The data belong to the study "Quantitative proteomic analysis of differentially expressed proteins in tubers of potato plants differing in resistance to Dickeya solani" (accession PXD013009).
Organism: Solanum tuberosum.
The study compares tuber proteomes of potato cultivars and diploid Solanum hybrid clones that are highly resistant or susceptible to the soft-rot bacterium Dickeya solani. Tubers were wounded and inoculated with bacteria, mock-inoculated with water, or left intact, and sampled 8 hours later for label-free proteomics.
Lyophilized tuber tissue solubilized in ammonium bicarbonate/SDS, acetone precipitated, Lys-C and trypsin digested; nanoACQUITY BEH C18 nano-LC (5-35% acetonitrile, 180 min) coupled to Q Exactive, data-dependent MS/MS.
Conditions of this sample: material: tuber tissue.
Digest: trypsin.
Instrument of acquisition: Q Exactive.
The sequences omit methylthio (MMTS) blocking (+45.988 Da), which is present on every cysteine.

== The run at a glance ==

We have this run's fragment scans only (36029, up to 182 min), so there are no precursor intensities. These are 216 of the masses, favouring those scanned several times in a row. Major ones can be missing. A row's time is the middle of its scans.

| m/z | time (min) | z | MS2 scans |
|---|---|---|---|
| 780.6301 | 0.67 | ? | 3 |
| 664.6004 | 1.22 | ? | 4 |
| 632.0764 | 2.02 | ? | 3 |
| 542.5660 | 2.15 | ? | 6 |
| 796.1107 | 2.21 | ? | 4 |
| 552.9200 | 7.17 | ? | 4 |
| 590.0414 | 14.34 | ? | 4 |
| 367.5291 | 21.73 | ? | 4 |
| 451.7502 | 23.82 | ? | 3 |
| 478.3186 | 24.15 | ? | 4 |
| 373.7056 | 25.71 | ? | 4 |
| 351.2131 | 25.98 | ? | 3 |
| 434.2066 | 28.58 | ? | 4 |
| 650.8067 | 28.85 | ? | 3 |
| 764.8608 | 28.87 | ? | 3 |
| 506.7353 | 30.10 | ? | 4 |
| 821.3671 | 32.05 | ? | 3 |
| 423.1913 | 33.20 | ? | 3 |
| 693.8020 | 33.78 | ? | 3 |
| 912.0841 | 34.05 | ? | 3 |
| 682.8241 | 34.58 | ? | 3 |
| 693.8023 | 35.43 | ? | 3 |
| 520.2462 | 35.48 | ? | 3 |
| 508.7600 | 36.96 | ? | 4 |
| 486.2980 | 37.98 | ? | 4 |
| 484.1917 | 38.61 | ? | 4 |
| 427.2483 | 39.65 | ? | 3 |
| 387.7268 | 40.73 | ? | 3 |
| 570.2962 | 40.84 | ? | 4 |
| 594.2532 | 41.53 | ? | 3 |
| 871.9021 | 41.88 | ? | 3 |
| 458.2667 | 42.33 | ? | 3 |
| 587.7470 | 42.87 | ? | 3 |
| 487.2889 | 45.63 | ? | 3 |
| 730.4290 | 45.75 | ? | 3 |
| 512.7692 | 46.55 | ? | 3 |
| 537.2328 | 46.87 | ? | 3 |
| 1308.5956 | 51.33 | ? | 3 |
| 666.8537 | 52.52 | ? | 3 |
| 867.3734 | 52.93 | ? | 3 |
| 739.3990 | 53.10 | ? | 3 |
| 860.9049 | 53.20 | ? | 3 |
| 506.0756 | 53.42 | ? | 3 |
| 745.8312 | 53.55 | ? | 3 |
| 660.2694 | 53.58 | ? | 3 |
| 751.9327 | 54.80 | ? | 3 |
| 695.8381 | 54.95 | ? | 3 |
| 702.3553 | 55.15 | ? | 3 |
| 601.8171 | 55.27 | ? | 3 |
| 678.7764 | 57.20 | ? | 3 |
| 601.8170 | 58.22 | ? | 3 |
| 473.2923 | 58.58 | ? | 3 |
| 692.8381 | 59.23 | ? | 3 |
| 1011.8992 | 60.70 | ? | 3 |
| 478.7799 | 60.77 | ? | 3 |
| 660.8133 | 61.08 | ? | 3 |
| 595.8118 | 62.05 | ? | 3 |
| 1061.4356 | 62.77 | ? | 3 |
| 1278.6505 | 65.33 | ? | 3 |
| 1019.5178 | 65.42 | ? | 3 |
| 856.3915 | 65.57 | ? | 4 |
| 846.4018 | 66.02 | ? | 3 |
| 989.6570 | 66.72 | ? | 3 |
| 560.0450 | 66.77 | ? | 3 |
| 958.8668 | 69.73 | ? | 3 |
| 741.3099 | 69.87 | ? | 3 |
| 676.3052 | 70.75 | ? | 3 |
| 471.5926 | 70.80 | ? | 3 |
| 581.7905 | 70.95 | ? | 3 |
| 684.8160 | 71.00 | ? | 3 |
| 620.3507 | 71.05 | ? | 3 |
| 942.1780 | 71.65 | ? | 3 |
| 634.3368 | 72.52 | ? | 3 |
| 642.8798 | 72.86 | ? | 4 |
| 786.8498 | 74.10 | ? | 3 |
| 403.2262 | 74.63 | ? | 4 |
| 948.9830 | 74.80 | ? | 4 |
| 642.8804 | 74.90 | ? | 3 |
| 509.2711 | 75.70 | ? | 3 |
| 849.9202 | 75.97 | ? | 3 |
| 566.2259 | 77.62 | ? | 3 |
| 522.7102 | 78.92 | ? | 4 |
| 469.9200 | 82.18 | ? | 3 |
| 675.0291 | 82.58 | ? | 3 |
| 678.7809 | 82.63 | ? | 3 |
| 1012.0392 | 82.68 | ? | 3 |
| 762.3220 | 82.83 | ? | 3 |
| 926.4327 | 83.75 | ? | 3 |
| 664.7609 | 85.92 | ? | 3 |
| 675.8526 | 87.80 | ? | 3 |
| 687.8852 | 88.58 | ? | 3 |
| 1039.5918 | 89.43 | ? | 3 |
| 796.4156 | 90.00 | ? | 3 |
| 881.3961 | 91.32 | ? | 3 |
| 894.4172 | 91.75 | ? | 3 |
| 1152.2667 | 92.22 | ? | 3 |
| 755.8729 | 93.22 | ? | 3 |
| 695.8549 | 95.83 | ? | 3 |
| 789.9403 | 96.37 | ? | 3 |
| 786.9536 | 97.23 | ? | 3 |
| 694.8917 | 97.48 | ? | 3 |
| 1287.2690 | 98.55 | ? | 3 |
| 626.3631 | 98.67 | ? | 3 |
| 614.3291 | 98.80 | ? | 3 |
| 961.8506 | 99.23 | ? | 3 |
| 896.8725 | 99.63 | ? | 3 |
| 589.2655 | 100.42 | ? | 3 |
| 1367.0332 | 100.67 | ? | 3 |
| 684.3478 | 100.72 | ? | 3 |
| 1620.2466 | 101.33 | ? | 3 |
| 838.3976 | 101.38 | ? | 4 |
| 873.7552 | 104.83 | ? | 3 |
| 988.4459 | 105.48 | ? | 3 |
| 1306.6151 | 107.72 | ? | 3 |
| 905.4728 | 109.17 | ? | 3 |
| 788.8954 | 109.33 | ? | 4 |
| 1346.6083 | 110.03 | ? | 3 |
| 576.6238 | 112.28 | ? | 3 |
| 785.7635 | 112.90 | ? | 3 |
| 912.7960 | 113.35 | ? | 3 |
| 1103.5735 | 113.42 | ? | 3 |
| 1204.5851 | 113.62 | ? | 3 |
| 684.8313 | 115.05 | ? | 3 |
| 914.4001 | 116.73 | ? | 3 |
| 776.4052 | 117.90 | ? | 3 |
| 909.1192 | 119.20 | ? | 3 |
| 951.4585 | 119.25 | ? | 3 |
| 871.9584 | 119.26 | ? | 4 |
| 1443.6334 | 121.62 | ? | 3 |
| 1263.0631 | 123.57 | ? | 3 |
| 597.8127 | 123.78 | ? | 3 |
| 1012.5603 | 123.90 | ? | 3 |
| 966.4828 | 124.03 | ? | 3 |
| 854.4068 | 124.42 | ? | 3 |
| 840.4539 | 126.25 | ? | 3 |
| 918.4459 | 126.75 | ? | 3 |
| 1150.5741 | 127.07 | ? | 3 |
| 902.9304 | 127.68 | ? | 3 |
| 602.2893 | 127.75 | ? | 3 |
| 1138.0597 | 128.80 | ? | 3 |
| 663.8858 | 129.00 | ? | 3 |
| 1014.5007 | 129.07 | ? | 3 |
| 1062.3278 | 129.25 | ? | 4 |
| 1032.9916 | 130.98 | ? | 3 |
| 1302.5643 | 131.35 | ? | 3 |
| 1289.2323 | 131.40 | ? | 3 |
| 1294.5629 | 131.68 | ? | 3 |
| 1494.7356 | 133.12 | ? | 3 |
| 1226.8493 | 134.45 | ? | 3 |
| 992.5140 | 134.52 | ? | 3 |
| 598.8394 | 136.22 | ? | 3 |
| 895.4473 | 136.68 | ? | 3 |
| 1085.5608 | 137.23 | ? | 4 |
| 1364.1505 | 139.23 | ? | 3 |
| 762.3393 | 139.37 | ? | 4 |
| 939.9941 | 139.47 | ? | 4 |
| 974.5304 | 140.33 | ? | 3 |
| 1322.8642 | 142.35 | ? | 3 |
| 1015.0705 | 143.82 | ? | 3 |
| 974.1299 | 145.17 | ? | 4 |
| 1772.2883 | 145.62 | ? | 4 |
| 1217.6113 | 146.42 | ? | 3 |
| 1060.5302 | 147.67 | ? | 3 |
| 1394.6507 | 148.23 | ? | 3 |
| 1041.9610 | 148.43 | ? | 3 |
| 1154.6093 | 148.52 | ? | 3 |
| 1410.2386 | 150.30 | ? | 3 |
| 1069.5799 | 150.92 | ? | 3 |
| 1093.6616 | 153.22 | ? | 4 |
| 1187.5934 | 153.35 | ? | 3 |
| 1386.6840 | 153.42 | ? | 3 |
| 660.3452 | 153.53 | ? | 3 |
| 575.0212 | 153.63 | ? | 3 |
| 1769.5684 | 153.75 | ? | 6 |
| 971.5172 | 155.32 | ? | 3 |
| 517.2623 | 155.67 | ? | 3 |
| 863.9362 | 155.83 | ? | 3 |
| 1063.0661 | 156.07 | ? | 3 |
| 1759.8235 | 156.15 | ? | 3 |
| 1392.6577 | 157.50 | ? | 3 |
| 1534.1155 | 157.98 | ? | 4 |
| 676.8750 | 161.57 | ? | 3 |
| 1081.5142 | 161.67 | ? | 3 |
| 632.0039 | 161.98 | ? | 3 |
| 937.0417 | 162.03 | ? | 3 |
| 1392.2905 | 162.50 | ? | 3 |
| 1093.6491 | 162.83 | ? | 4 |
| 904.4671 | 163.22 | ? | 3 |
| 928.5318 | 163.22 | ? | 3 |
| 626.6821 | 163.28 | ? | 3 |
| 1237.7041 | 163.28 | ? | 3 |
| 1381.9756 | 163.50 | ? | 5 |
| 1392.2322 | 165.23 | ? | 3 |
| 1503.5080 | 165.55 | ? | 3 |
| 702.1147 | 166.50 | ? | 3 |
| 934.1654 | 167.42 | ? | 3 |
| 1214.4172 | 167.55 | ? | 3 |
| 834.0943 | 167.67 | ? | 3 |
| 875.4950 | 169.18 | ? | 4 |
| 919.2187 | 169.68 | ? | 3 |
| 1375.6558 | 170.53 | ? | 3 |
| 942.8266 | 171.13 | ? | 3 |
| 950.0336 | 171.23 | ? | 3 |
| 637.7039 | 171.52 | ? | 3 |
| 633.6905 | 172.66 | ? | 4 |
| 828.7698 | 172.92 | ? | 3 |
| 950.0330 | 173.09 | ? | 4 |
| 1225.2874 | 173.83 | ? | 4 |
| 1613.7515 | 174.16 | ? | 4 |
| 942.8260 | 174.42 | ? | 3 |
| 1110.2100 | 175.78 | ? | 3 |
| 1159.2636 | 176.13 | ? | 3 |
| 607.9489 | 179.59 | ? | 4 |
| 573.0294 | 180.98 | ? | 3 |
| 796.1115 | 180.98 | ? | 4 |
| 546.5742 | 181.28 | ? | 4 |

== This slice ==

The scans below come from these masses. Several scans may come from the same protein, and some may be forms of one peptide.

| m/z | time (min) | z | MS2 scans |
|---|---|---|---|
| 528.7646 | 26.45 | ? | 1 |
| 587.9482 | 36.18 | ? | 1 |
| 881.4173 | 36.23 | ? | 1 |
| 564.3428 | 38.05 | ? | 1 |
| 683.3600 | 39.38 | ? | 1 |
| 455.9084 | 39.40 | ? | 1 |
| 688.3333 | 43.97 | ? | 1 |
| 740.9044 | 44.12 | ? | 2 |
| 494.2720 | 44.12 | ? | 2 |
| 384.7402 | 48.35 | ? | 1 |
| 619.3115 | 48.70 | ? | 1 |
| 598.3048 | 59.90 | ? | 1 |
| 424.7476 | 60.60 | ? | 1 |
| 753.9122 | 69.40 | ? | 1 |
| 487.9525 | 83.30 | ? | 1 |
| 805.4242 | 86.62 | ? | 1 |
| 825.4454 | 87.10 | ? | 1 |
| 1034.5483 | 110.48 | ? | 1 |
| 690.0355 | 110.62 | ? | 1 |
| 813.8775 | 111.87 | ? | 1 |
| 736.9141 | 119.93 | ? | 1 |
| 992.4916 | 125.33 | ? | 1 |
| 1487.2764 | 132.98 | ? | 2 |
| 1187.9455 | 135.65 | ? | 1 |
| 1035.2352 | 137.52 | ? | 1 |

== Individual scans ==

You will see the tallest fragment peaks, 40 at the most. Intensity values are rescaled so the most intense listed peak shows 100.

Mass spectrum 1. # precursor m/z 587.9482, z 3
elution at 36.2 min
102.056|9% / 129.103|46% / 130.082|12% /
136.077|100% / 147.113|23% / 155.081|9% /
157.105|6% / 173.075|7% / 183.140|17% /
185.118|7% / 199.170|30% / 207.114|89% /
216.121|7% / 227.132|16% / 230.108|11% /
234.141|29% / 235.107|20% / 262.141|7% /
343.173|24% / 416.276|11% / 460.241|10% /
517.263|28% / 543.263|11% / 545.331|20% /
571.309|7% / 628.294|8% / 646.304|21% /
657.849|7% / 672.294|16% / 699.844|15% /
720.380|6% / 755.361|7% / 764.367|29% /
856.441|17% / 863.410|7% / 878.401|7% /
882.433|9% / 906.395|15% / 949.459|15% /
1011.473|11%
Suggested sequence: AYEADRAEPIEGPESK (confidence 99%)
Protein: Sugar phosphate transporter domain-containing protein (KY290_032918, A0ABQ7UDJ4)
Identified fragments: 102.056 is immonium E, 129.103 is y(1)-H2O, 136.077 is immonium Y, 147.113 is y(1), 155.081 is GP internal, 207.114 is a(2), 234.141 is y(2), 235.107 is b(2), 343.173 is ADR internal, 460.241 is y(4), 517.263 is y(5), 628.294 is y(6)-H2O, 646.304 is y(6), 699.844 is y(13)++, 755.361 is y(14)-H2O++, 764.367 is y(14)++, 856.441 is y(8), 878.401 is a(8), 906.395 is b(8)

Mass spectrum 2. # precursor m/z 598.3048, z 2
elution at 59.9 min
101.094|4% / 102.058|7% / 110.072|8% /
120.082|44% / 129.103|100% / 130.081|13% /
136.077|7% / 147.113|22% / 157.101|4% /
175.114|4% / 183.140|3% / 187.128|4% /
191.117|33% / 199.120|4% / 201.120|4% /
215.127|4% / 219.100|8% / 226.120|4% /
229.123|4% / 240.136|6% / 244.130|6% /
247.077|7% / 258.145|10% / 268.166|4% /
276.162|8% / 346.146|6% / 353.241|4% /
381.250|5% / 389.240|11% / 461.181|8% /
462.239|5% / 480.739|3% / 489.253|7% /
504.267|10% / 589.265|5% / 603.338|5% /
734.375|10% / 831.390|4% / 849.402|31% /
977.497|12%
Suggested sequence: AFKDMVDLEK (confidence 99%)
Protein: Glucose-6-phosphate isomerase (LOC102585856, M1AZE4)
Identified fragments: 120.082 is immonium F, 129.103 is y(1)-H2O, 147.113 is y(1), 191.117 is a(2), 244.130 is KD internal, 258.145 is y(2)-H2O, 346.146 is DMV internal, 389.240 is y(3), 462.239 is b(4), 480.739 is y(8)-NH3++, 489.253 is y(8)++, 504.267 is y(4), 603.338 is y(5), 734.375 is y(6), 831.390 is y(7)-H2O, 849.402 is y(7), 977.497 is y(8)

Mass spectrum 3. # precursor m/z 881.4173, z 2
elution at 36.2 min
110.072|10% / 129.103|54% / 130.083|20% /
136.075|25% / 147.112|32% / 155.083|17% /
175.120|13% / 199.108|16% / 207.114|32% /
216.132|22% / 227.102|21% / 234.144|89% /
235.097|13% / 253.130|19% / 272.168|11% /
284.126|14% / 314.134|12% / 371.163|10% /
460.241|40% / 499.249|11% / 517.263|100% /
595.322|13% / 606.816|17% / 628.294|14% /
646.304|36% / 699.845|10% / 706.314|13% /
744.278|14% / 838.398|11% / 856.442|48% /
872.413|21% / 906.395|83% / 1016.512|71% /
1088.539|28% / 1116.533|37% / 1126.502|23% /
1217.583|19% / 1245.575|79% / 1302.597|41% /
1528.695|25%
The same neutral mass as scan 1, in a different charge state and at about the same time. Shared peaks include that scan's b(8), y(1), y(2), y(4), y(5), y(6), y(8) and y(13)++.
Suggested sequence: AYEADRAEPIEGPESK (confidence 99%)
Protein: Sugar phosphate transporter domain-containing protein (KY290_032918, A0ABQ7UDJ4)
Identified fragments: 129.103 is y(1)-H2O, 136.075 is immonium Y, 147.112 is y(1), 155.083 is GP internal, 199.108 is EP-CO internal, 207.114 is a(2), 216.132 is y(2)-H2O, 227.102 is EP internal, 234.144 is y(2), 284.126 is EGP internal, 314.134 is PES internal, 460.241 is y(4), 499.249 is y(5)-H2O, 517.263 is y(5), 606.816 is y(11)++, 628.294 is y(6)-H2O, 646.304 is y(6), 699.845 is y(13)++, 706.314 is b(6), 856.442 is y(8), 872.413 is prec-H2O++, 906.395 is b(8), 1088.539 is a(10), 1116.533 is b(10), 1217.583 is a(11), 1245.575 is b(11), 1302.597 is b(12), 1528.695 is b(14)

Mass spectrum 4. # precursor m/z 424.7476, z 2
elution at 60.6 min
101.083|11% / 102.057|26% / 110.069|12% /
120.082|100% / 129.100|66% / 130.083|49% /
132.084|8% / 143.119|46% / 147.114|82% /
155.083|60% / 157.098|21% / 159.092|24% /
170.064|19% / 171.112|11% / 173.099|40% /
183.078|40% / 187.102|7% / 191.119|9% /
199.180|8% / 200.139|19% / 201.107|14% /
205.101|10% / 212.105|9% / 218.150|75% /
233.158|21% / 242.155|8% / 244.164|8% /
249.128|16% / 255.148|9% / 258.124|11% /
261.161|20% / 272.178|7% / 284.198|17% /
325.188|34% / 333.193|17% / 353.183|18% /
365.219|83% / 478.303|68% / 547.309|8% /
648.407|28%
Suggested sequence: EAGLIFAK (confidence 99%)
Protein: Glucose-6-phosphate isomerase (LOC102585856, M1AZE4)
Identified fragments: 102.057 is a(1), 120.082 is immonium F, 143.119 is GL-CO internal, 147.114 is y(1), 171.112 is GL internal, 183.078 is b(2)-H2O, 200.139 is y(2)-H2O, 218.150 is y(2), 261.161 is IF internal, 284.198 is GLI internal, 353.183 is b(4)-H2O, 365.219 is y(3), 478.303 is y(4), 648.407 is y(6)

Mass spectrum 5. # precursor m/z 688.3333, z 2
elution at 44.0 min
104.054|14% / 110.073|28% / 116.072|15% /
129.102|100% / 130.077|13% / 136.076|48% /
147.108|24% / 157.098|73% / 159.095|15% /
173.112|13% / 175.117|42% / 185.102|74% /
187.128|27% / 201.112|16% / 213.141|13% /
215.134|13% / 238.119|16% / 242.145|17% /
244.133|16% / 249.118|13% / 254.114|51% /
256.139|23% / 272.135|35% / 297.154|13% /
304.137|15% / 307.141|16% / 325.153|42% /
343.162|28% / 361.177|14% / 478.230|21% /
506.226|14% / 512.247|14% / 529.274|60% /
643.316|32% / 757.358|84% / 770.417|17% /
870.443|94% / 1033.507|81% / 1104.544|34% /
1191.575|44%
Suggested sequence: SPSAYLNNPAGER (confidence 99%)
Protein: Neutral ceramidase (KY290_020109, A0ABQ7VJ59)
Identified fragments: 136.076 is immonium Y, 157.098 is a(2), 175.117 is y(1), 254.114 is b(3)-H2O, 325.153 is b(4)-H2O, 343.162 is b(4), 478.230 is a(5), 506.226 is b(5), 512.247 is y(5)-NH3, 529.274 is y(5), 643.316 is y(6), 757.358 is y(7), 870.443 is y(8), 1033.507 is y(9), 1104.544 is y(10), 1191.575 is y(11)

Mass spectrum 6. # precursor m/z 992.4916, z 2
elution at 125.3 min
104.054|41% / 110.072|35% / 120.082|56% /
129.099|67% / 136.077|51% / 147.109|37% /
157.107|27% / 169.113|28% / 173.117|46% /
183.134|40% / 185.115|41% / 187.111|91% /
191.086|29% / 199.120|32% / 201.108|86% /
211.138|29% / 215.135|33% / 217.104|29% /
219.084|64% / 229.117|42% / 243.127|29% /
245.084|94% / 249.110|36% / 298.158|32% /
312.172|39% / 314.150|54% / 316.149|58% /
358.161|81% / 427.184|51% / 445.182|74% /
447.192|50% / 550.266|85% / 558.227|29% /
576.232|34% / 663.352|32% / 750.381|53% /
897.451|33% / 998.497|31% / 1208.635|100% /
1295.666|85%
Suggested sequence: MSLDEISPLTFSIGNTMK (confidence 99%)
Protein: Sugar phosphate transporter domain-containing protein (KY290_032918, A0ABQ7UDJ4)
Identified fragments: 104.054 is immonium M, 120.082 is immonium F, 191.086 is a(2), 314.150 is b(3)-H2O, 316.149 is SLD internal, 358.161 is LDE internal, 447.192 is b(4), 550.266 is y(5), 558.227 is b(5)-H2O, 576.232 is b(5), 663.352 is y(6), 750.381 is y(7), 897.451 is y(8), 998.497 is y(9), 1208.635 is y(11), 1295.666 is y(12)

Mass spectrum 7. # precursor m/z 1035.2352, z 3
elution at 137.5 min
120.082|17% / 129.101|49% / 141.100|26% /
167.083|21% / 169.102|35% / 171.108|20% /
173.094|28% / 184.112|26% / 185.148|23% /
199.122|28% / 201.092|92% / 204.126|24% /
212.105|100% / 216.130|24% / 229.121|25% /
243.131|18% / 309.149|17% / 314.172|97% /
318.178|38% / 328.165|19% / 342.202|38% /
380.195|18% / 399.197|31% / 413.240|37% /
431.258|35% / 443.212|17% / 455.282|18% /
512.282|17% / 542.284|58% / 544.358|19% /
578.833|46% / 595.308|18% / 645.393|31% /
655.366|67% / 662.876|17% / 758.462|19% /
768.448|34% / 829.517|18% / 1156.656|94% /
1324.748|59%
Suggested sequence: AEIVELITQLESKNPNPAPTEALTLLNGK (confidence 90%)
Protein: Light-induced protein, chloroplastic (P80471)
Identified fragments: 129.101 is y(1)-H2O, 173.094 is a(2), 212.105 is NP internal, 314.172 is b(3), 318.178 is y(3), 342.202 is EIV internal, 380.195 is PNPA internal, 413.240 is b(4), 431.258 is y(4), 542.284 is b(5), 578.833 is y(11)++, 645.393 is y(6), 655.366 is b(6), 662.876 is y(13)++, 768.448 is b(7), 829.517 is y(8), 1156.656 is y(11), 1324.748 is y(13)

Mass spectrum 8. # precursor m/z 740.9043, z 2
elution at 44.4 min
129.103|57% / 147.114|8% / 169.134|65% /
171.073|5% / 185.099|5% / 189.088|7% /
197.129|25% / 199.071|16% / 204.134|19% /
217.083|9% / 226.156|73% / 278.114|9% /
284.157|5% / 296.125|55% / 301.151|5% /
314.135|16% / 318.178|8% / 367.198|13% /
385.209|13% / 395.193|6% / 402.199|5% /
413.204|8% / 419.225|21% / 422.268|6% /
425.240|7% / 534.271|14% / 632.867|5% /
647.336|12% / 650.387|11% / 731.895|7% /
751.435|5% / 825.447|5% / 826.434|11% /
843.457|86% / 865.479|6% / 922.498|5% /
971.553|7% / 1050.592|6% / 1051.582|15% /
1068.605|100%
Suggested sequence: ESPVPKPVLDTNGK (confidence 99%)
Protein: Aspartic protease inhibitor 5 (P58519)
Identified fragments: 129.103 is y(1)-H2O, 147.114 is y(1), 169.134 is PV-CO internal, 189.088 is a(2), 197.129 is PV internal, 199.071 is b(2)-H2O, 204.134 is y(2), 217.083 is b(2), 226.156 is PK internal, 296.125 is b(3)-H2O, 301.151 is y(3)-NH3, 314.135 is b(3), 318.178 is y(3), 385.209 is a(4), 395.193 is b(4)-H2O, 402.199 is y(4)-NH3, 413.204 is b(4), 419.225 is y(4), 425.240 is PVLD internal, 632.867 is y(12)++, 647.336 is y(6), 650.387 is PKPVLD internal, 731.895 is prec-H2O++, 825.447 is y(8)-H2O, 826.434 is y(8)-NH3, 843.457 is y(8), 971.553 is y(9), 1050.592 is y(10)-H2O, 1051.582 is y(10)-NH3, 1068.605 is y(10)

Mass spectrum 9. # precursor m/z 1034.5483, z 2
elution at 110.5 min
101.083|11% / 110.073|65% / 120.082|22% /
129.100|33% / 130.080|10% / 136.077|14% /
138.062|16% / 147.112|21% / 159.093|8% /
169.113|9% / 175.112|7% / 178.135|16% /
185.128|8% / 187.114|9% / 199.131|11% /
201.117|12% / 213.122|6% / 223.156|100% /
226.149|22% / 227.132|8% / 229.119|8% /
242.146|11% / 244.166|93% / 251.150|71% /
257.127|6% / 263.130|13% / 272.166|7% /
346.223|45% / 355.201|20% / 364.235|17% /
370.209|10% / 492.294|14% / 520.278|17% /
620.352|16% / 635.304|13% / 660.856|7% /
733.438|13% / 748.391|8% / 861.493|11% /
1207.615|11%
Suggested sequence: HILQQLQTMNIIDFEPK (confidence 99%)
Protein: 40S ribosomal protein S19 (M1CA24)
Identified fragments: 110.073 is immonium H, 120.082 is immonium F, 147.112 is y(1), 223.156 is a(2), 229.119 is ID internal, 244.166 is y(2), 251.150 is b(2), 257.127 is QQ internal, 346.223 is b(3)-H2O, 355.201 is y(3)-H2O, 364.235 is b(3), 370.209 is LQQ internal, 492.294 is b(4), 520.278 is y(4), 620.352 is b(5), 635.304 is y(5), 660.856 is b(11)++, 733.438 is b(6), 748.391 is y(6), 861.493 is b(7), 1207.615 is b(10)

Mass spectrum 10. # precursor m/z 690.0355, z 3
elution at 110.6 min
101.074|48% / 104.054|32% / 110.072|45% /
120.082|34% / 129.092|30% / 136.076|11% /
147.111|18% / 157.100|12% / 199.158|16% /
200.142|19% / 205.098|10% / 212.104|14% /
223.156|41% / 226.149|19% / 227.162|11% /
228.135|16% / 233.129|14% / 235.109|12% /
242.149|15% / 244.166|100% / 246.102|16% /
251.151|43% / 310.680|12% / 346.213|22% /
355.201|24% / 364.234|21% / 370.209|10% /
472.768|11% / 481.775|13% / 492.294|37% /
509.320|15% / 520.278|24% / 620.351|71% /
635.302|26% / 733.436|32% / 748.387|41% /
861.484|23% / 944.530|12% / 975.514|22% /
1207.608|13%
Same neutral mass as scan 9, in a different charge state and at about the same time. Shared peaks include scan 9's b(4), b(5), b(6), y(1), y(2), y(4), y(5) and y(6).
Suggested sequence: HILQQLQTMNIIDFEPK (confidence 99%)
Protein: 40S ribosomal protein S19 (M1CA24)
Identified fragments: 104.054 is immonium M, 110.072 is immonium H, 120.082 is immonium F, 147.111 is y(1), 223.156 is a(2), 228.135 is NI internal, 242.149 is LQ internal, 244.166 is y(2), 251.151 is b(2), 310.680 is b(5)++, 355.201 is y(3)-H2O, 364.234 is b(3), 370.209 is LQQ internal, 472.768 is b(8)-H2O++, 481.775 is b(8)++, 492.294 is b(4), 520.278 is y(4), 620.351 is b(5), 635.302 is y(5), 733.436 is b(6), 748.387 is y(6), 944.530 is b(8)-H2O, 975.514 is y(8)

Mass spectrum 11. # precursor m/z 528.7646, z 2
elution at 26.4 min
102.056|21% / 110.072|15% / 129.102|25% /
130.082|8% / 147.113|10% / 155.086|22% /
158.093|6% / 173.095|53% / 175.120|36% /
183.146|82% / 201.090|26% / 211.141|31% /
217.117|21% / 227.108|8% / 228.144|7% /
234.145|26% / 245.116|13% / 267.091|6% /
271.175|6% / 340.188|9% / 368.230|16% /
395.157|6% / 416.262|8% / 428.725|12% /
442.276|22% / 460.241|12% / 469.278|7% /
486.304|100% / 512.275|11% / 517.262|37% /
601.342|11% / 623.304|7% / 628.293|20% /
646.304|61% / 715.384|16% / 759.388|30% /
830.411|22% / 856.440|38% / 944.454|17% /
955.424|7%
Against scan 3, this peptide measures about 705.31 Da lighter. Recurring here: scan 3's y(1), y(2), y(4), y(5), y(6) and y(8). Shifted by that mass: that scan's b(8) to 201.090 (b(2) here).
Suggested sequence: AEPIEGPESK (confidence 99%)
Protein: Sugar phosphate transporter domain-containing protein (KY290_032918, A0ABQ7UDJ4)
Identified fragments: 102.056 is immonium E, 129.102 is y(1)-H2O, 147.113 is y(1), 173.095 is a(2), 201.090 is b(2), 217.117 is y(2)-NH3, 234.145 is y(2), 340.188 is EPI internal, 428.725 is y(8)++, 460.241 is y(4), 517.262 is y(5), 623.304 is PIEGPE internal, 628.293 is y(6)-H2O, 646.304 is y(6), 759.388 is y(7), 856.440 is y(8)

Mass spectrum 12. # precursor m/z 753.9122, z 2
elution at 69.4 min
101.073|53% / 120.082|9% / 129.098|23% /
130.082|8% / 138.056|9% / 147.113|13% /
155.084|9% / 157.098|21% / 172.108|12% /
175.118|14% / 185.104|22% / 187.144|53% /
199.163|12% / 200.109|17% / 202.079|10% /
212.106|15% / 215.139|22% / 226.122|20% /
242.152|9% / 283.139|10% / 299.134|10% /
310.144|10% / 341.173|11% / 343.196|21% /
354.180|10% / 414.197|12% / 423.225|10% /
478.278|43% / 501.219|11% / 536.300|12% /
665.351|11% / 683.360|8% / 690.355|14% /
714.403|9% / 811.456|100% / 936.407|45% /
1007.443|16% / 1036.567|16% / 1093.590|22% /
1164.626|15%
Suggested sequence: TLQAGPQPPDLLEK (confidence 99%)
Protein: Neutral ceramidase (KY290_020109, A0ABQ7VJ59)
Identified fragments: 147.113 is y(1), 187.144 is a(2), 215.139 is b(2), 283.139 is GPQ internal, 343.196 is b(3), 354.180 is QAGP internal, 423.225 is PPDL internal, 665.351 is PPDLLE internal, 714.403 is y(6), 811.456 is y(7), 1036.567 is y(9), 1093.590 is y(10), 1164.626 is y(11)
Apparently also in the isolation window: SPNSDAPCPDGVFR [z=2] - 175.118 is y(1), 299.134 is b(3), 478.278 is y(4), 690.355 is y(6), 936.407 is y(8), 1007.443 is y(9)

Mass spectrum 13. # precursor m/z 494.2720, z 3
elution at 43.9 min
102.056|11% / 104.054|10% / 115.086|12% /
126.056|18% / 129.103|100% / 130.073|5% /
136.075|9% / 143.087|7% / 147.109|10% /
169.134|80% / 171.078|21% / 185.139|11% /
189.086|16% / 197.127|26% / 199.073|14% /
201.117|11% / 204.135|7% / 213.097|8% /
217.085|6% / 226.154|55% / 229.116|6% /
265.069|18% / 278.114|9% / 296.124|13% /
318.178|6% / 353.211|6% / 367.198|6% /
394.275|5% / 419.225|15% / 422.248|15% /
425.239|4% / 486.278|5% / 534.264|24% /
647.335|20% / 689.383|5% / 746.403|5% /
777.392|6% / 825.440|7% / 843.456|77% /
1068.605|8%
Same neutral mass as scan 8, in a different charge state. Recurring here: scan 8's b(2), y(2), y(3), y(4), y(6), y(8) and y(10).
Suggested sequence: ESPVPKPVLDTNGK (confidence 99%)
Protein: Aspartic protease inhibitor 5 (P58519)
Identified fragments: 102.056 is a(1), 129.103 is y(1)-H2O, 189.086 is a(2), 199.073 is b(2)-H2O, 204.135 is y(2), 217.085 is b(2), 296.124 is b(3)-H2O, 318.178 is y(3), 419.225 is y(4), 422.248 is y(12)+++, 425.239 is PVLD internal, 486.278 is y(9)++, 647.335 is y(6), 746.403 is y(7), 825.440 is y(8)-H2O, 843.456 is y(8), 1068.605 is y(10)

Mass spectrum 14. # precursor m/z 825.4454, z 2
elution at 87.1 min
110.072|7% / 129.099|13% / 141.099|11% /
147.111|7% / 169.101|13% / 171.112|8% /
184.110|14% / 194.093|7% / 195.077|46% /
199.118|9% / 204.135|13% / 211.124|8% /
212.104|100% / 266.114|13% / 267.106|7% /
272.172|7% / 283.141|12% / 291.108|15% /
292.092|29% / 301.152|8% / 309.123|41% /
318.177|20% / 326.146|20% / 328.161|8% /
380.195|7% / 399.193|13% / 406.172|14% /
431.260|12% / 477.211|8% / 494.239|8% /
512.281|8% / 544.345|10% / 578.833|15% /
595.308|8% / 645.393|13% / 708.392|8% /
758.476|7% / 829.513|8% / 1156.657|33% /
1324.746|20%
Against scan 7, the neutral mass is about 1453.81 Da lighter. Recurring here: scan 7's y(3), y(4), y(6), y(8), y(11), y(11)++ and y(13).
Suggested sequence: NPNPAPTEALTLLNGK (confidence 99%)
Protein: Light-induced protein, chloroplastic (P80471)
Identified fragments: 147.111 is y(1), 184.110 is a(2), 194.093 is b(2)-H2O, 195.077 is b(2)-NH3, 204.135 is y(2), 212.104 is b(2), 283.141 is NPA internal, 301.152 is y(3)-NH3, 309.123 is b(3)-NH3, 318.177 is y(3), 326.146 is b(3), 380.195 is PNPA internal, 406.172 is b(4)-NH3, 431.260 is y(4), 477.211 is b(5)-NH3, 494.239 is b(5), 544.345 is y(5), 578.833 is y(11)++, 645.393 is y(6), 758.476 is y(7), 829.513 is y(8), 1156.657 is y(11), 1324.746 is y(13)

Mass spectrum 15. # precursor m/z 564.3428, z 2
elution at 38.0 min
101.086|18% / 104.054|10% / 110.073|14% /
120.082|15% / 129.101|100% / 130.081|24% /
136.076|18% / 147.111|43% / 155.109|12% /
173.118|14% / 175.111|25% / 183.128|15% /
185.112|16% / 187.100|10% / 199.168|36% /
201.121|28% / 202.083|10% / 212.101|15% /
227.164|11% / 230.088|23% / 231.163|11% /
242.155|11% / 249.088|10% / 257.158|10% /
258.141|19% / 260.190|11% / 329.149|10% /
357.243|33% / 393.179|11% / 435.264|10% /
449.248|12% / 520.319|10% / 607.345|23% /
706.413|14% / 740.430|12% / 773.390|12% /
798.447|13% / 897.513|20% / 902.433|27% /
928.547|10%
Suggested sequence: KAAGEVLALQK (confidence 90%)
Protein: Glucose-6-phosphate isomerase (LOC102585856, M1AZE4)
Identified fragments: 129.101 is y(1)-H2O, 147.111 is y(1), 258.141 is y(2)-NH3, 740.430 is b(8), 928.547 is y(9)

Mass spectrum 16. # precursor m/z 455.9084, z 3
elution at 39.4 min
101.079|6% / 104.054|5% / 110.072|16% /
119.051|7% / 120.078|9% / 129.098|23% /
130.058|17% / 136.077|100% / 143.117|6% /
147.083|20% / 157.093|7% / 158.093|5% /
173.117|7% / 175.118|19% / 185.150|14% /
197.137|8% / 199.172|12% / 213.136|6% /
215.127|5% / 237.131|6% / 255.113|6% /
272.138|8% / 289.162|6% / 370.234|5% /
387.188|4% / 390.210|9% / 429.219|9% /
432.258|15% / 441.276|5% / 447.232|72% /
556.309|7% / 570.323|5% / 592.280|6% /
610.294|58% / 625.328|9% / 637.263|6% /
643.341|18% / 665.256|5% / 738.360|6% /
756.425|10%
Suggested sequence: KQLADSLYGTNR (confidence 99%)
Protein: Light-induced protein, chloroplastic (P80471)
Identified fragments: 120.078 is b(2)-H2O++, 136.077 is immonium Y, 158.093 is y(1)-NH3, 175.118 is y(1), 272.138 is y(2)-NH3, 289.162 is y(2), 387.188 is LADS internal, 390.210 is y(3), 429.219 is y(4)-H2O, 447.232 is y(4), 556.309 is b(5), 592.280 is y(5)-H2O, 610.294 is y(5), 625.328 is b(6)-H2O, 643.341 is b(6), 756.425 is b(7)

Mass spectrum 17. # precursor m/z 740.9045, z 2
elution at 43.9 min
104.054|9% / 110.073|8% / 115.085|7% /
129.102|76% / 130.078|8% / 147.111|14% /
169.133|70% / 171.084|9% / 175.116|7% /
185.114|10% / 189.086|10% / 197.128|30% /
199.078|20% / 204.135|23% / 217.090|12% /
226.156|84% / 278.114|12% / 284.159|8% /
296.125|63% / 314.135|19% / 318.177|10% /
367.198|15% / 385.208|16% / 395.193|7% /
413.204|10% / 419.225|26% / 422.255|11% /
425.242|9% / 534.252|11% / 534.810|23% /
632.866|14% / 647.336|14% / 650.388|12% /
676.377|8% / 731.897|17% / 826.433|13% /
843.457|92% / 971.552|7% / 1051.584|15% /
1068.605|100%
The same neutral mass as scan 13, in a different charge state and at about the same time. The peaks in common include scan 13's y(2), y(3), y(4), y(6), y(8) and y(10).
Suggested sequence: ESPVPKPVLDTNGK (confidence 99%)
Protein: Aspartic protease inhibitor 5 (P58519)
Identified fragments: 129.102 is y(1)-H2O, 147.111 is y(1), 169.133 is PV-CO internal, 189.086 is a(2), 197.128 is PV internal, 204.135 is y(2), 226.156 is PK internal, 284.159 is SPV internal, 296.125 is b(3)-H2O, 314.135 is b(3), 318.177 is y(3), 385.208 is a(4), 395.193 is b(4)-H2O, 413.204 is b(4), 419.225 is y(4), 425.242 is PVLD internal, 534.252 is y(5), 534.810 is y(10)++, 632.866 is y(12)++, 647.336 is y(6), 650.388 is PKPVLD internal, 676.377 is y(13)++, 731.897 is prec-H2O++, 826.433 is y(8)-NH3, 843.457 is y(8), 971.552 is y(9), 1051.584 is y(10)-NH3, 1068.605 is y(10)

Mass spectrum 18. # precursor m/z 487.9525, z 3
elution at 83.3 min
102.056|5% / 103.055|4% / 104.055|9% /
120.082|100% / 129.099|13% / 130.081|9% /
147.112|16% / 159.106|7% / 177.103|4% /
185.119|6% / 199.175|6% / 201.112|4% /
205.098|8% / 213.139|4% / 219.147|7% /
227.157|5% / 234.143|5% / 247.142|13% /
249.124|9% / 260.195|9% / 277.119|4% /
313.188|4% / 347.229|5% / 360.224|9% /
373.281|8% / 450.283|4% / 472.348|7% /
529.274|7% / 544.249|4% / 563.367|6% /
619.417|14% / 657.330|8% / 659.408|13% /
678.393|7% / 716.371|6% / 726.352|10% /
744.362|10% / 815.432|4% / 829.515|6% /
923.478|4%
Suggested sequence: ISRGDAGSVFVLIK (confidence 99%)
Protein: Light-induced protein, chloroplastic (P80471)
Identified fragments: 120.082 is immonium F, 147.112 is y(1), 219.147 is VF-CO internal, 247.142 is VF internal, 260.195 is y(2), 373.281 is y(3), 472.348 is y(4), 529.274 is b(5), 619.417 is y(5), 657.330 is b(7), 716.371 is a(8), 726.352 is b(8)-H2O, 744.362 is b(8)

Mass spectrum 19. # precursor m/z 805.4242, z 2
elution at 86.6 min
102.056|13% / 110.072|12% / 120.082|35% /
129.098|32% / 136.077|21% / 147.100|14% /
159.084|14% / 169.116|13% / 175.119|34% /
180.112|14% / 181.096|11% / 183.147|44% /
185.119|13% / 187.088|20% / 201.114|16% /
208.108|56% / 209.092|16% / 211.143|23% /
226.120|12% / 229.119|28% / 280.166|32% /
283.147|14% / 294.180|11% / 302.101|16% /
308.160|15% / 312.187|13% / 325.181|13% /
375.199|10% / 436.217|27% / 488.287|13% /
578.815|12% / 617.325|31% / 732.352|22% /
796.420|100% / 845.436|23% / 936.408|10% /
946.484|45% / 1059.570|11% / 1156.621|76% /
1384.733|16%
Suggested sequence: QPVEPLTLDEIAER (confidence 99%)
Protein: Glucose-6-phosphate isomerase (LOC102585856, M1AZE4)
Identified fragments: 102.056 is immonium E, 175.119 is y(1), 208.108 is b(2)-H2O, 209.092 is b(2)-NH3, 211.143 is PL internal, 226.120 is b(2), 229.119 is VE internal, 308.160 is b(3)-NH3, 375.199 is y(3), 436.217 is b(4)-H2O, 488.287 is y(4), 578.815 is y(10)++, 617.325 is y(5), 732.352 is y(6), 796.420 is prec-H2O++, 845.436 is y(7), 946.484 is y(8), 1059.570 is y(9), 1156.621 is y(10), 1384.733 is y(12)

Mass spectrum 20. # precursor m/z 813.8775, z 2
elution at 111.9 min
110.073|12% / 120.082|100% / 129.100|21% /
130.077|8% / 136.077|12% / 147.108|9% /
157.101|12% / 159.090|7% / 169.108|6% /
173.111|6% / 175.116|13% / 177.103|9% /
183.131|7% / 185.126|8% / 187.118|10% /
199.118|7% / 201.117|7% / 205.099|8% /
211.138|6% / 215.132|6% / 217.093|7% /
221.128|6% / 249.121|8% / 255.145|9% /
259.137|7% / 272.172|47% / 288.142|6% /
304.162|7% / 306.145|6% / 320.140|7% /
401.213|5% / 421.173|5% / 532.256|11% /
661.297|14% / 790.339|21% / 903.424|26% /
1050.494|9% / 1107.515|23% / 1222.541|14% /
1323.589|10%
Suggested sequence: VGFTDGFLEEMEPR (confidence 99%)
Protein: Glucose-6-phosphate isomerase (LOC102585856, M1AZE4)
Identified fragments: 120.082 is immonium F, 129.100 is a(2), 175.116 is y(1), 177.103 is GF-CO internal, 205.099 is GF internal, 255.145 is y(2)-NH3, 272.172 is y(2), 304.162 is b(3), 306.145 is GFT internal, 401.213 is y(3), 421.173 is GFTD internal, 532.256 is y(4), 661.297 is y(5), 790.339 is y(6), 903.424 is y(7), 1050.494 is y(8), 1107.515 is y(9), 1222.541 is y(10), 1323.589 is y(11)

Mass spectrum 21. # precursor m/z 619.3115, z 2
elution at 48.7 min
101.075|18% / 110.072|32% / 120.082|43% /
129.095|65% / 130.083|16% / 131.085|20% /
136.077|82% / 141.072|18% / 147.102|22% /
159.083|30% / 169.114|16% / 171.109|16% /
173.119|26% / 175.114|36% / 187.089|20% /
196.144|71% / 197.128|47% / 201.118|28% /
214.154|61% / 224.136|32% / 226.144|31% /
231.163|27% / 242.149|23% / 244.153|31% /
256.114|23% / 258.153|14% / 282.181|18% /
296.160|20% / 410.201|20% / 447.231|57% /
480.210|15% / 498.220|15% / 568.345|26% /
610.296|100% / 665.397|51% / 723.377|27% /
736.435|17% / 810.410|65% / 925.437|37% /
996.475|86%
Suggested sequence: QLADSLYGTNR (confidence 99%)
Protein: Light-induced protein, chloroplastic (P80471)
Identified fragments: 136.077 is immonium Y, 214.154 is a(2), 224.136 is b(2)-H2O, 242.149 is b(2), 296.160 is b(3)-NH3, 410.201 is b(4)-H2O, 447.231 is y(4), 498.220 is b(5)-NH3, 610.296 is y(5), 723.377 is y(6), 810.410 is y(7), 925.437 is y(8), 996.475 is y(9)

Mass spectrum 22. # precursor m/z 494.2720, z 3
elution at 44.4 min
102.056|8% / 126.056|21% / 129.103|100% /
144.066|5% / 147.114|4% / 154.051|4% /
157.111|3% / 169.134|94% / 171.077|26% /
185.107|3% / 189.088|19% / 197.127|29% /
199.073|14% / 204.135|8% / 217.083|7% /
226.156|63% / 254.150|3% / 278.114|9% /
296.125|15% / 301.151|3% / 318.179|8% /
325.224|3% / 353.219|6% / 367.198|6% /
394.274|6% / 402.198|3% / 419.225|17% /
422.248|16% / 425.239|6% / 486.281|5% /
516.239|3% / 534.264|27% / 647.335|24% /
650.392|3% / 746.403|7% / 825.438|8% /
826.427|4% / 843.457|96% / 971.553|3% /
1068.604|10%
Same precursor as scan 13. The peaks in common include scan 13's y(3), y(4), y(6), y(7), y(8), y(9)++, y(10) and y(12)+++.
Suggested sequence: ESPVPKPVLDTNGK (confidence 99%)
Protein: Aspartic protease inhibitor 5 (P58519)
Identified fragments: 102.056 is a(1), 129.103 is y(1)-H2O, 147.114 is y(1), 189.088 is a(2), 199.073 is b(2)-H2O, 204.135 is y(2), 217.083 is b(2), 296.125 is b(3)-H2O, 301.151 is y(3)-NH3, 318.179 is y(3), 325.224 is VPK internal, 402.198 is y(4)-NH3, 419.225 is y(4), 422.248 is y(12)+++, 425.239 is PVLD internal, 486.281 is y(9)++, 516.239 is y(5)-H2O, 647.335 is y(6), 650.392 is PKPVLD internal, 746.403 is y(7), 825.438 is y(8)-H2O, 826.427 is y(8)-NH3, 843.457 is y(8), 971.553 is y(9), 1068.604 is y(10)

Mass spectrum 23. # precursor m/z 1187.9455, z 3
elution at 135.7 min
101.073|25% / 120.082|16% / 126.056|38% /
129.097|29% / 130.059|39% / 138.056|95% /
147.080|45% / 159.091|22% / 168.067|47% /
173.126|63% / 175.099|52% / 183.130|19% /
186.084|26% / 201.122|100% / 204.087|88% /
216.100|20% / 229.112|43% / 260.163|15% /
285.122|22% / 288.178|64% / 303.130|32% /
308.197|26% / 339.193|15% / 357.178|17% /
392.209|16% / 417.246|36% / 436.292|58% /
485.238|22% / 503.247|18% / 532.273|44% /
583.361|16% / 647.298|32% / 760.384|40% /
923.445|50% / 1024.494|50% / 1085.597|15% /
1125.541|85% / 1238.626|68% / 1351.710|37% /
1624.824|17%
Suggested sequence: SISSQPPIKFPITNNNAQSWLLTTYLDDELR (confidence 90%)
Protein: Light-induced protein, chloroplastic (P80471)
Identified fragments: 120.082 is immonium F, 159.091 is immonium W, 173.126 is a(2), 201.122 is b(2), 216.100 is SQ internal, 260.163 is a(3), 285.122 is SSQ-H2O internal, 303.130 is SSQ internal, 308.197 is PPI internal, 357.178 is b(4)-H2O, 417.246 is y(3), 436.292 is PPIK internal, 485.238 is b(5)-H2O, 503.247 is b(5), 532.273 is y(4), 583.361 is PPIKF internal, 647.298 is y(5), 760.384 is y(6), 923.445 is y(7), 1024.494 is y(8), 1085.597 is b(10), 1125.541 is y(9), 1238.626 is y(10), 1351.710 is y(11), 1624.824 is y(13)

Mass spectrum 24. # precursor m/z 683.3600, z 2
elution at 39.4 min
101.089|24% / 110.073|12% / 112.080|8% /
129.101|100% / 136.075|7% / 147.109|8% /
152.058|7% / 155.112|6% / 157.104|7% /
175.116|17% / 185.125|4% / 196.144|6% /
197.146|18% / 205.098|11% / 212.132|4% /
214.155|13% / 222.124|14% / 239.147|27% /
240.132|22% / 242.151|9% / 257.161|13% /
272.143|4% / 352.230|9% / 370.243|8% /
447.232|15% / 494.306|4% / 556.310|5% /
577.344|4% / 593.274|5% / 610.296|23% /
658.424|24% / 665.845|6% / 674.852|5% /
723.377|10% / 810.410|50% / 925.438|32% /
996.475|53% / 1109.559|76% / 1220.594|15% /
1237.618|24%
Same neutral mass as scan 16, at another charge and at about the same time. Shared peaks include that scan's b(5), y(4) and y(5).
Suggested sequence: KQLADSLYGTNR (confidence 99%)
Protein: Light-induced protein, chloroplastic (P80471)
Identified fragments: 136.075 is immonium Y, 214.155 is QL-CO internal, 240.132 is b(2)-NH3, 242.151 is QL internal, 257.161 is b(2), 352.230 is b(3)-H2O, 370.243 is b(3), 447.232 is y(4), 556.310 is b(5), 593.274 is y(5)-NH3, 610.296 is y(5), 674.852 is prec-NH3++, 723.377 is y(6), 810.410 is y(7), 925.438 is y(8), 996.475 is y(9), 1109.559 is y(10), 1220.594 is y(11)-NH3, 1237.618 is y(11)

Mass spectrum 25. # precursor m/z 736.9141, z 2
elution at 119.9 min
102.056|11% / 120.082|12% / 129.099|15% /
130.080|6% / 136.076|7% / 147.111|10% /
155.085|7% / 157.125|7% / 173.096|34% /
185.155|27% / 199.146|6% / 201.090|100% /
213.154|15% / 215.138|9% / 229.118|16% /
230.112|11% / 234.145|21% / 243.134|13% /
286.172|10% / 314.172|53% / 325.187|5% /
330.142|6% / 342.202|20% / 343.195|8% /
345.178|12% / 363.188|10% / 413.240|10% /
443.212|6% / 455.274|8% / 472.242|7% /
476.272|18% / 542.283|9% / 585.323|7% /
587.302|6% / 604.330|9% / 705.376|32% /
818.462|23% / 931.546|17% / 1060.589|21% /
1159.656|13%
Against scan 7, this peptide measures about 1630.87 Da lighter. Recurring here: scan 7's b(3), b(4) and b(5).
Suggested sequence: AEIVELITQLESK (confidence 99%)
Protein: Light-induced protein, chloroplastic (P80471)
Identified fragments: 102.056 is immonium E, 147.111 is y(1), 215.138 is IT internal, 229.118 is VE internal, 230.112 is TQ internal, 234.145 is y(2), 243.134 is EI internal, 314.172 is b(3), 342.202 is EIV internal, 345.178 is y(3)-H2O, 363.188 is y(3), 413.240 is b(4), 472.242 is TQLE internal, 476.272 is y(4), 542.283 is b(5), 587.302 is y(5)-NH3, 604.330 is y(5), 705.376 is y(6), 818.462 is y(7), 931.546 is y(8), 1060.589 is y(9), 1159.656 is y(10)

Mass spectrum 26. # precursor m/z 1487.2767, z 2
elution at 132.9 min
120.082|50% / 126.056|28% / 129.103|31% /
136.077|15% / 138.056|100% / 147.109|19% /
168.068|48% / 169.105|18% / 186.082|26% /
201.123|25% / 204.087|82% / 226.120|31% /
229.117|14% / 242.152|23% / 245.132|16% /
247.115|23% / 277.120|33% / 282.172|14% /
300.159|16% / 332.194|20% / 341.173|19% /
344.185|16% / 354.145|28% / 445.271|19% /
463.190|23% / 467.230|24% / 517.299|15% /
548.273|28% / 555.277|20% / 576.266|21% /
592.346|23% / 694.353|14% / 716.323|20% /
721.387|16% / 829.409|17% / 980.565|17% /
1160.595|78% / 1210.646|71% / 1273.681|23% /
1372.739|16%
Suggested sequence: FEEGIIGTPQLTDSIVLPENVEFLGQK (confidence 90%)
Protein: Light-induced protein, chloroplastic (P80471)
Identified fragments: 120.082 is immonium F, 129.103 is y(1)-H2O, 277.120 is b(2), 332.194 is y(3), 445.271 is y(4), 548.273 is a(5), 555.277 is PQLTD internal, 576.266 is b(5), 592.346 is y(5), 716.323 is PENVEF internal, 721.387 is y(6), 829.409 is b(8)-H2O, 1160.595 is y(10), 1273.681 is y(11), 1372.739 is y(12)

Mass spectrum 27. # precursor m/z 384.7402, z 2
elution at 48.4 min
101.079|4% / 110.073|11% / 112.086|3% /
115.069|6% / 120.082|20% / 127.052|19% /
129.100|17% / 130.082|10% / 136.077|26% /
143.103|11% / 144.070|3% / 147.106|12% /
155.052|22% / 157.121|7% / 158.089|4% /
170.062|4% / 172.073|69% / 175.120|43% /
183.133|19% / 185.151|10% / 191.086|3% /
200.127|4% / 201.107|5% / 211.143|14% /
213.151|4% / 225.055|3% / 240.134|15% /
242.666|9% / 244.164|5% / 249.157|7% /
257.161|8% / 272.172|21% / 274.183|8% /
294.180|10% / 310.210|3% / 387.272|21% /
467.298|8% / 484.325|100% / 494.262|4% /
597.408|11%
Suggested sequence: GNLPLVR (confidence 99%)
Protein: Light-induced protein, chloroplastic (P80471)
Identified fragments: 112.086 is immonium R-NH3, 172.073 is b(2), 175.120 is y(1), 211.143 is LP internal, 242.666 is y(4)++, 257.161 is a(3), 387.272 is y(3), 467.298 is y(4)-NH3, 484.325 is y(4), 597.408 is y(5)

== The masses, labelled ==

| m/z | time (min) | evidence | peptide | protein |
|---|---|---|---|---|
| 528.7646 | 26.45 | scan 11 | AEPIEGPESK | Sugar phosphate transporter domain-containing protein (A0ABQ7UDJ4) |
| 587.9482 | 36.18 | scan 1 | AYEADRAEPIEGPESK | Sugar phosphate transporter domain-containing protein (A0ABQ7UDJ4) |
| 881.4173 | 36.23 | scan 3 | AYEADRAEPIEGPESK | Sugar phosphate transporter domain-containing protein (A0ABQ7UDJ4) |
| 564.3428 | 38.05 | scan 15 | KAAGEVLALQK | Glucose-6-phosphate isomerase (M1AZE4) |
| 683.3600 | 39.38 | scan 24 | KQLADSLYGTNR | Light-induced protein, chloroplastic (P80471) |
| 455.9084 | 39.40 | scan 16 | KQLADSLYGTNR | Light-induced protein, chloroplastic (P80471) |
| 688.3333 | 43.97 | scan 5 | SPSAYLNNPAGER | Neutral ceramidase (A0ABQ7VJ59) |
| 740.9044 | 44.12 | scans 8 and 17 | ESPVPKPVLDTNGK | Aspartic protease inhibitor 5 (P58519) |
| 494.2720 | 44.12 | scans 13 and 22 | ESPVPKPVLDTNGK | Aspartic protease inhibitor 5 (P58519) |
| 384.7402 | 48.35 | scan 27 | GNLPLVR | Light-induced protein, chloroplastic (P80471) |
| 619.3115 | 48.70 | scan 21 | QLADSLYGTNR | Light-induced protein, chloroplastic (P80471) |
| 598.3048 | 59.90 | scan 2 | AFKDMVDLEK | Glucose-6-phosphate isomerase (M1AZE4) |
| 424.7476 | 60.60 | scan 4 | EAGLIFAK | Glucose-6-phosphate isomerase (M1AZE4) |
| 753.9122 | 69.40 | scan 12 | TLQAGPQPPDLLEK | Neutral ceramidase (A0ABQ7VJ59) |
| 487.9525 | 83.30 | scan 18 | ISRGDAGSVFVLIK | Light-induced protein, chloroplastic (P80471) |
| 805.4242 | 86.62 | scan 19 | QPVEPLTLDEIAER | Glucose-6-phosphate isomerase (M1AZE4) |
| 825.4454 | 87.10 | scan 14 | NPNPAPTEALTLLNGK | Light-induced protein, chloroplastic (P80471) |
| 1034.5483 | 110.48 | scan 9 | HILQQLQTMNIIDFEPK | 40S ribosomal protein S19 (M1CA24) |
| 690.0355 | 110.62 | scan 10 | HILQQLQTMNIIDFEPK | 40S ribosomal protein S19 (M1CA24) |
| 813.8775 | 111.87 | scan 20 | VGFTDGFLEEMEPR | Glucose-6-phosphate isomerase (M1AZE4) |
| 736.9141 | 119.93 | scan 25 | AEIVELITQLESK | Light-induced protein, chloroplastic (P80471) |
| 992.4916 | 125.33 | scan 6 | MSLDEISPLTFSIGNTMK | Sugar phosphate transporter domain-containing protein (A0ABQ7UDJ4) |
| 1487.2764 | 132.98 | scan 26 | FEEGIIGTPQLTDSIVLPENVEFLGQK | Light-induced protein, chloroplastic (P80471) |
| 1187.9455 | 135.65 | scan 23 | SISSQPPIKFPITNNNAQSWLLTTYLDDELR | Light-induced protein, chloroplastic (P80471) |
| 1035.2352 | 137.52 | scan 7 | AEIVELITQLESKNPNPAPTEALTLLNGK | Light-induced protein, chloroplastic (P80471) |

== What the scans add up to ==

- Scans 1, 3, 6 and 11: 3 peptides of Sugar phosphate transporter domain-containing protein (KY290_032918, A0ABQ7UDJ4). These scans cover residues 81-96 and 340-357 of its 415 residues.
- Scans 2, 4, 15, 19 and 20: 5 peptides of Glucose-6-phosphate isomerase (LOC102585856, M1AZE4). These scans cover residues 102-115, 119-128, 270-277, 530-540 and 553-566 of its 616 residues.
- Scans 5 and 12: 2 peptides of Neutral ceramidase (KY290_020109, A0ABQ7VJ59). These scans cover residues 180-192 and 613-626 of its 765 residues.
- Scans 7, 14, 16, 18, 21, 23, 24, 25, 26 and 27: 9 peptides of Light-induced protein, chloroplastic (P80471). These scans cover residues 104-115, 125-153, 171-177, 225-251 and 274-318 of its 326 residues.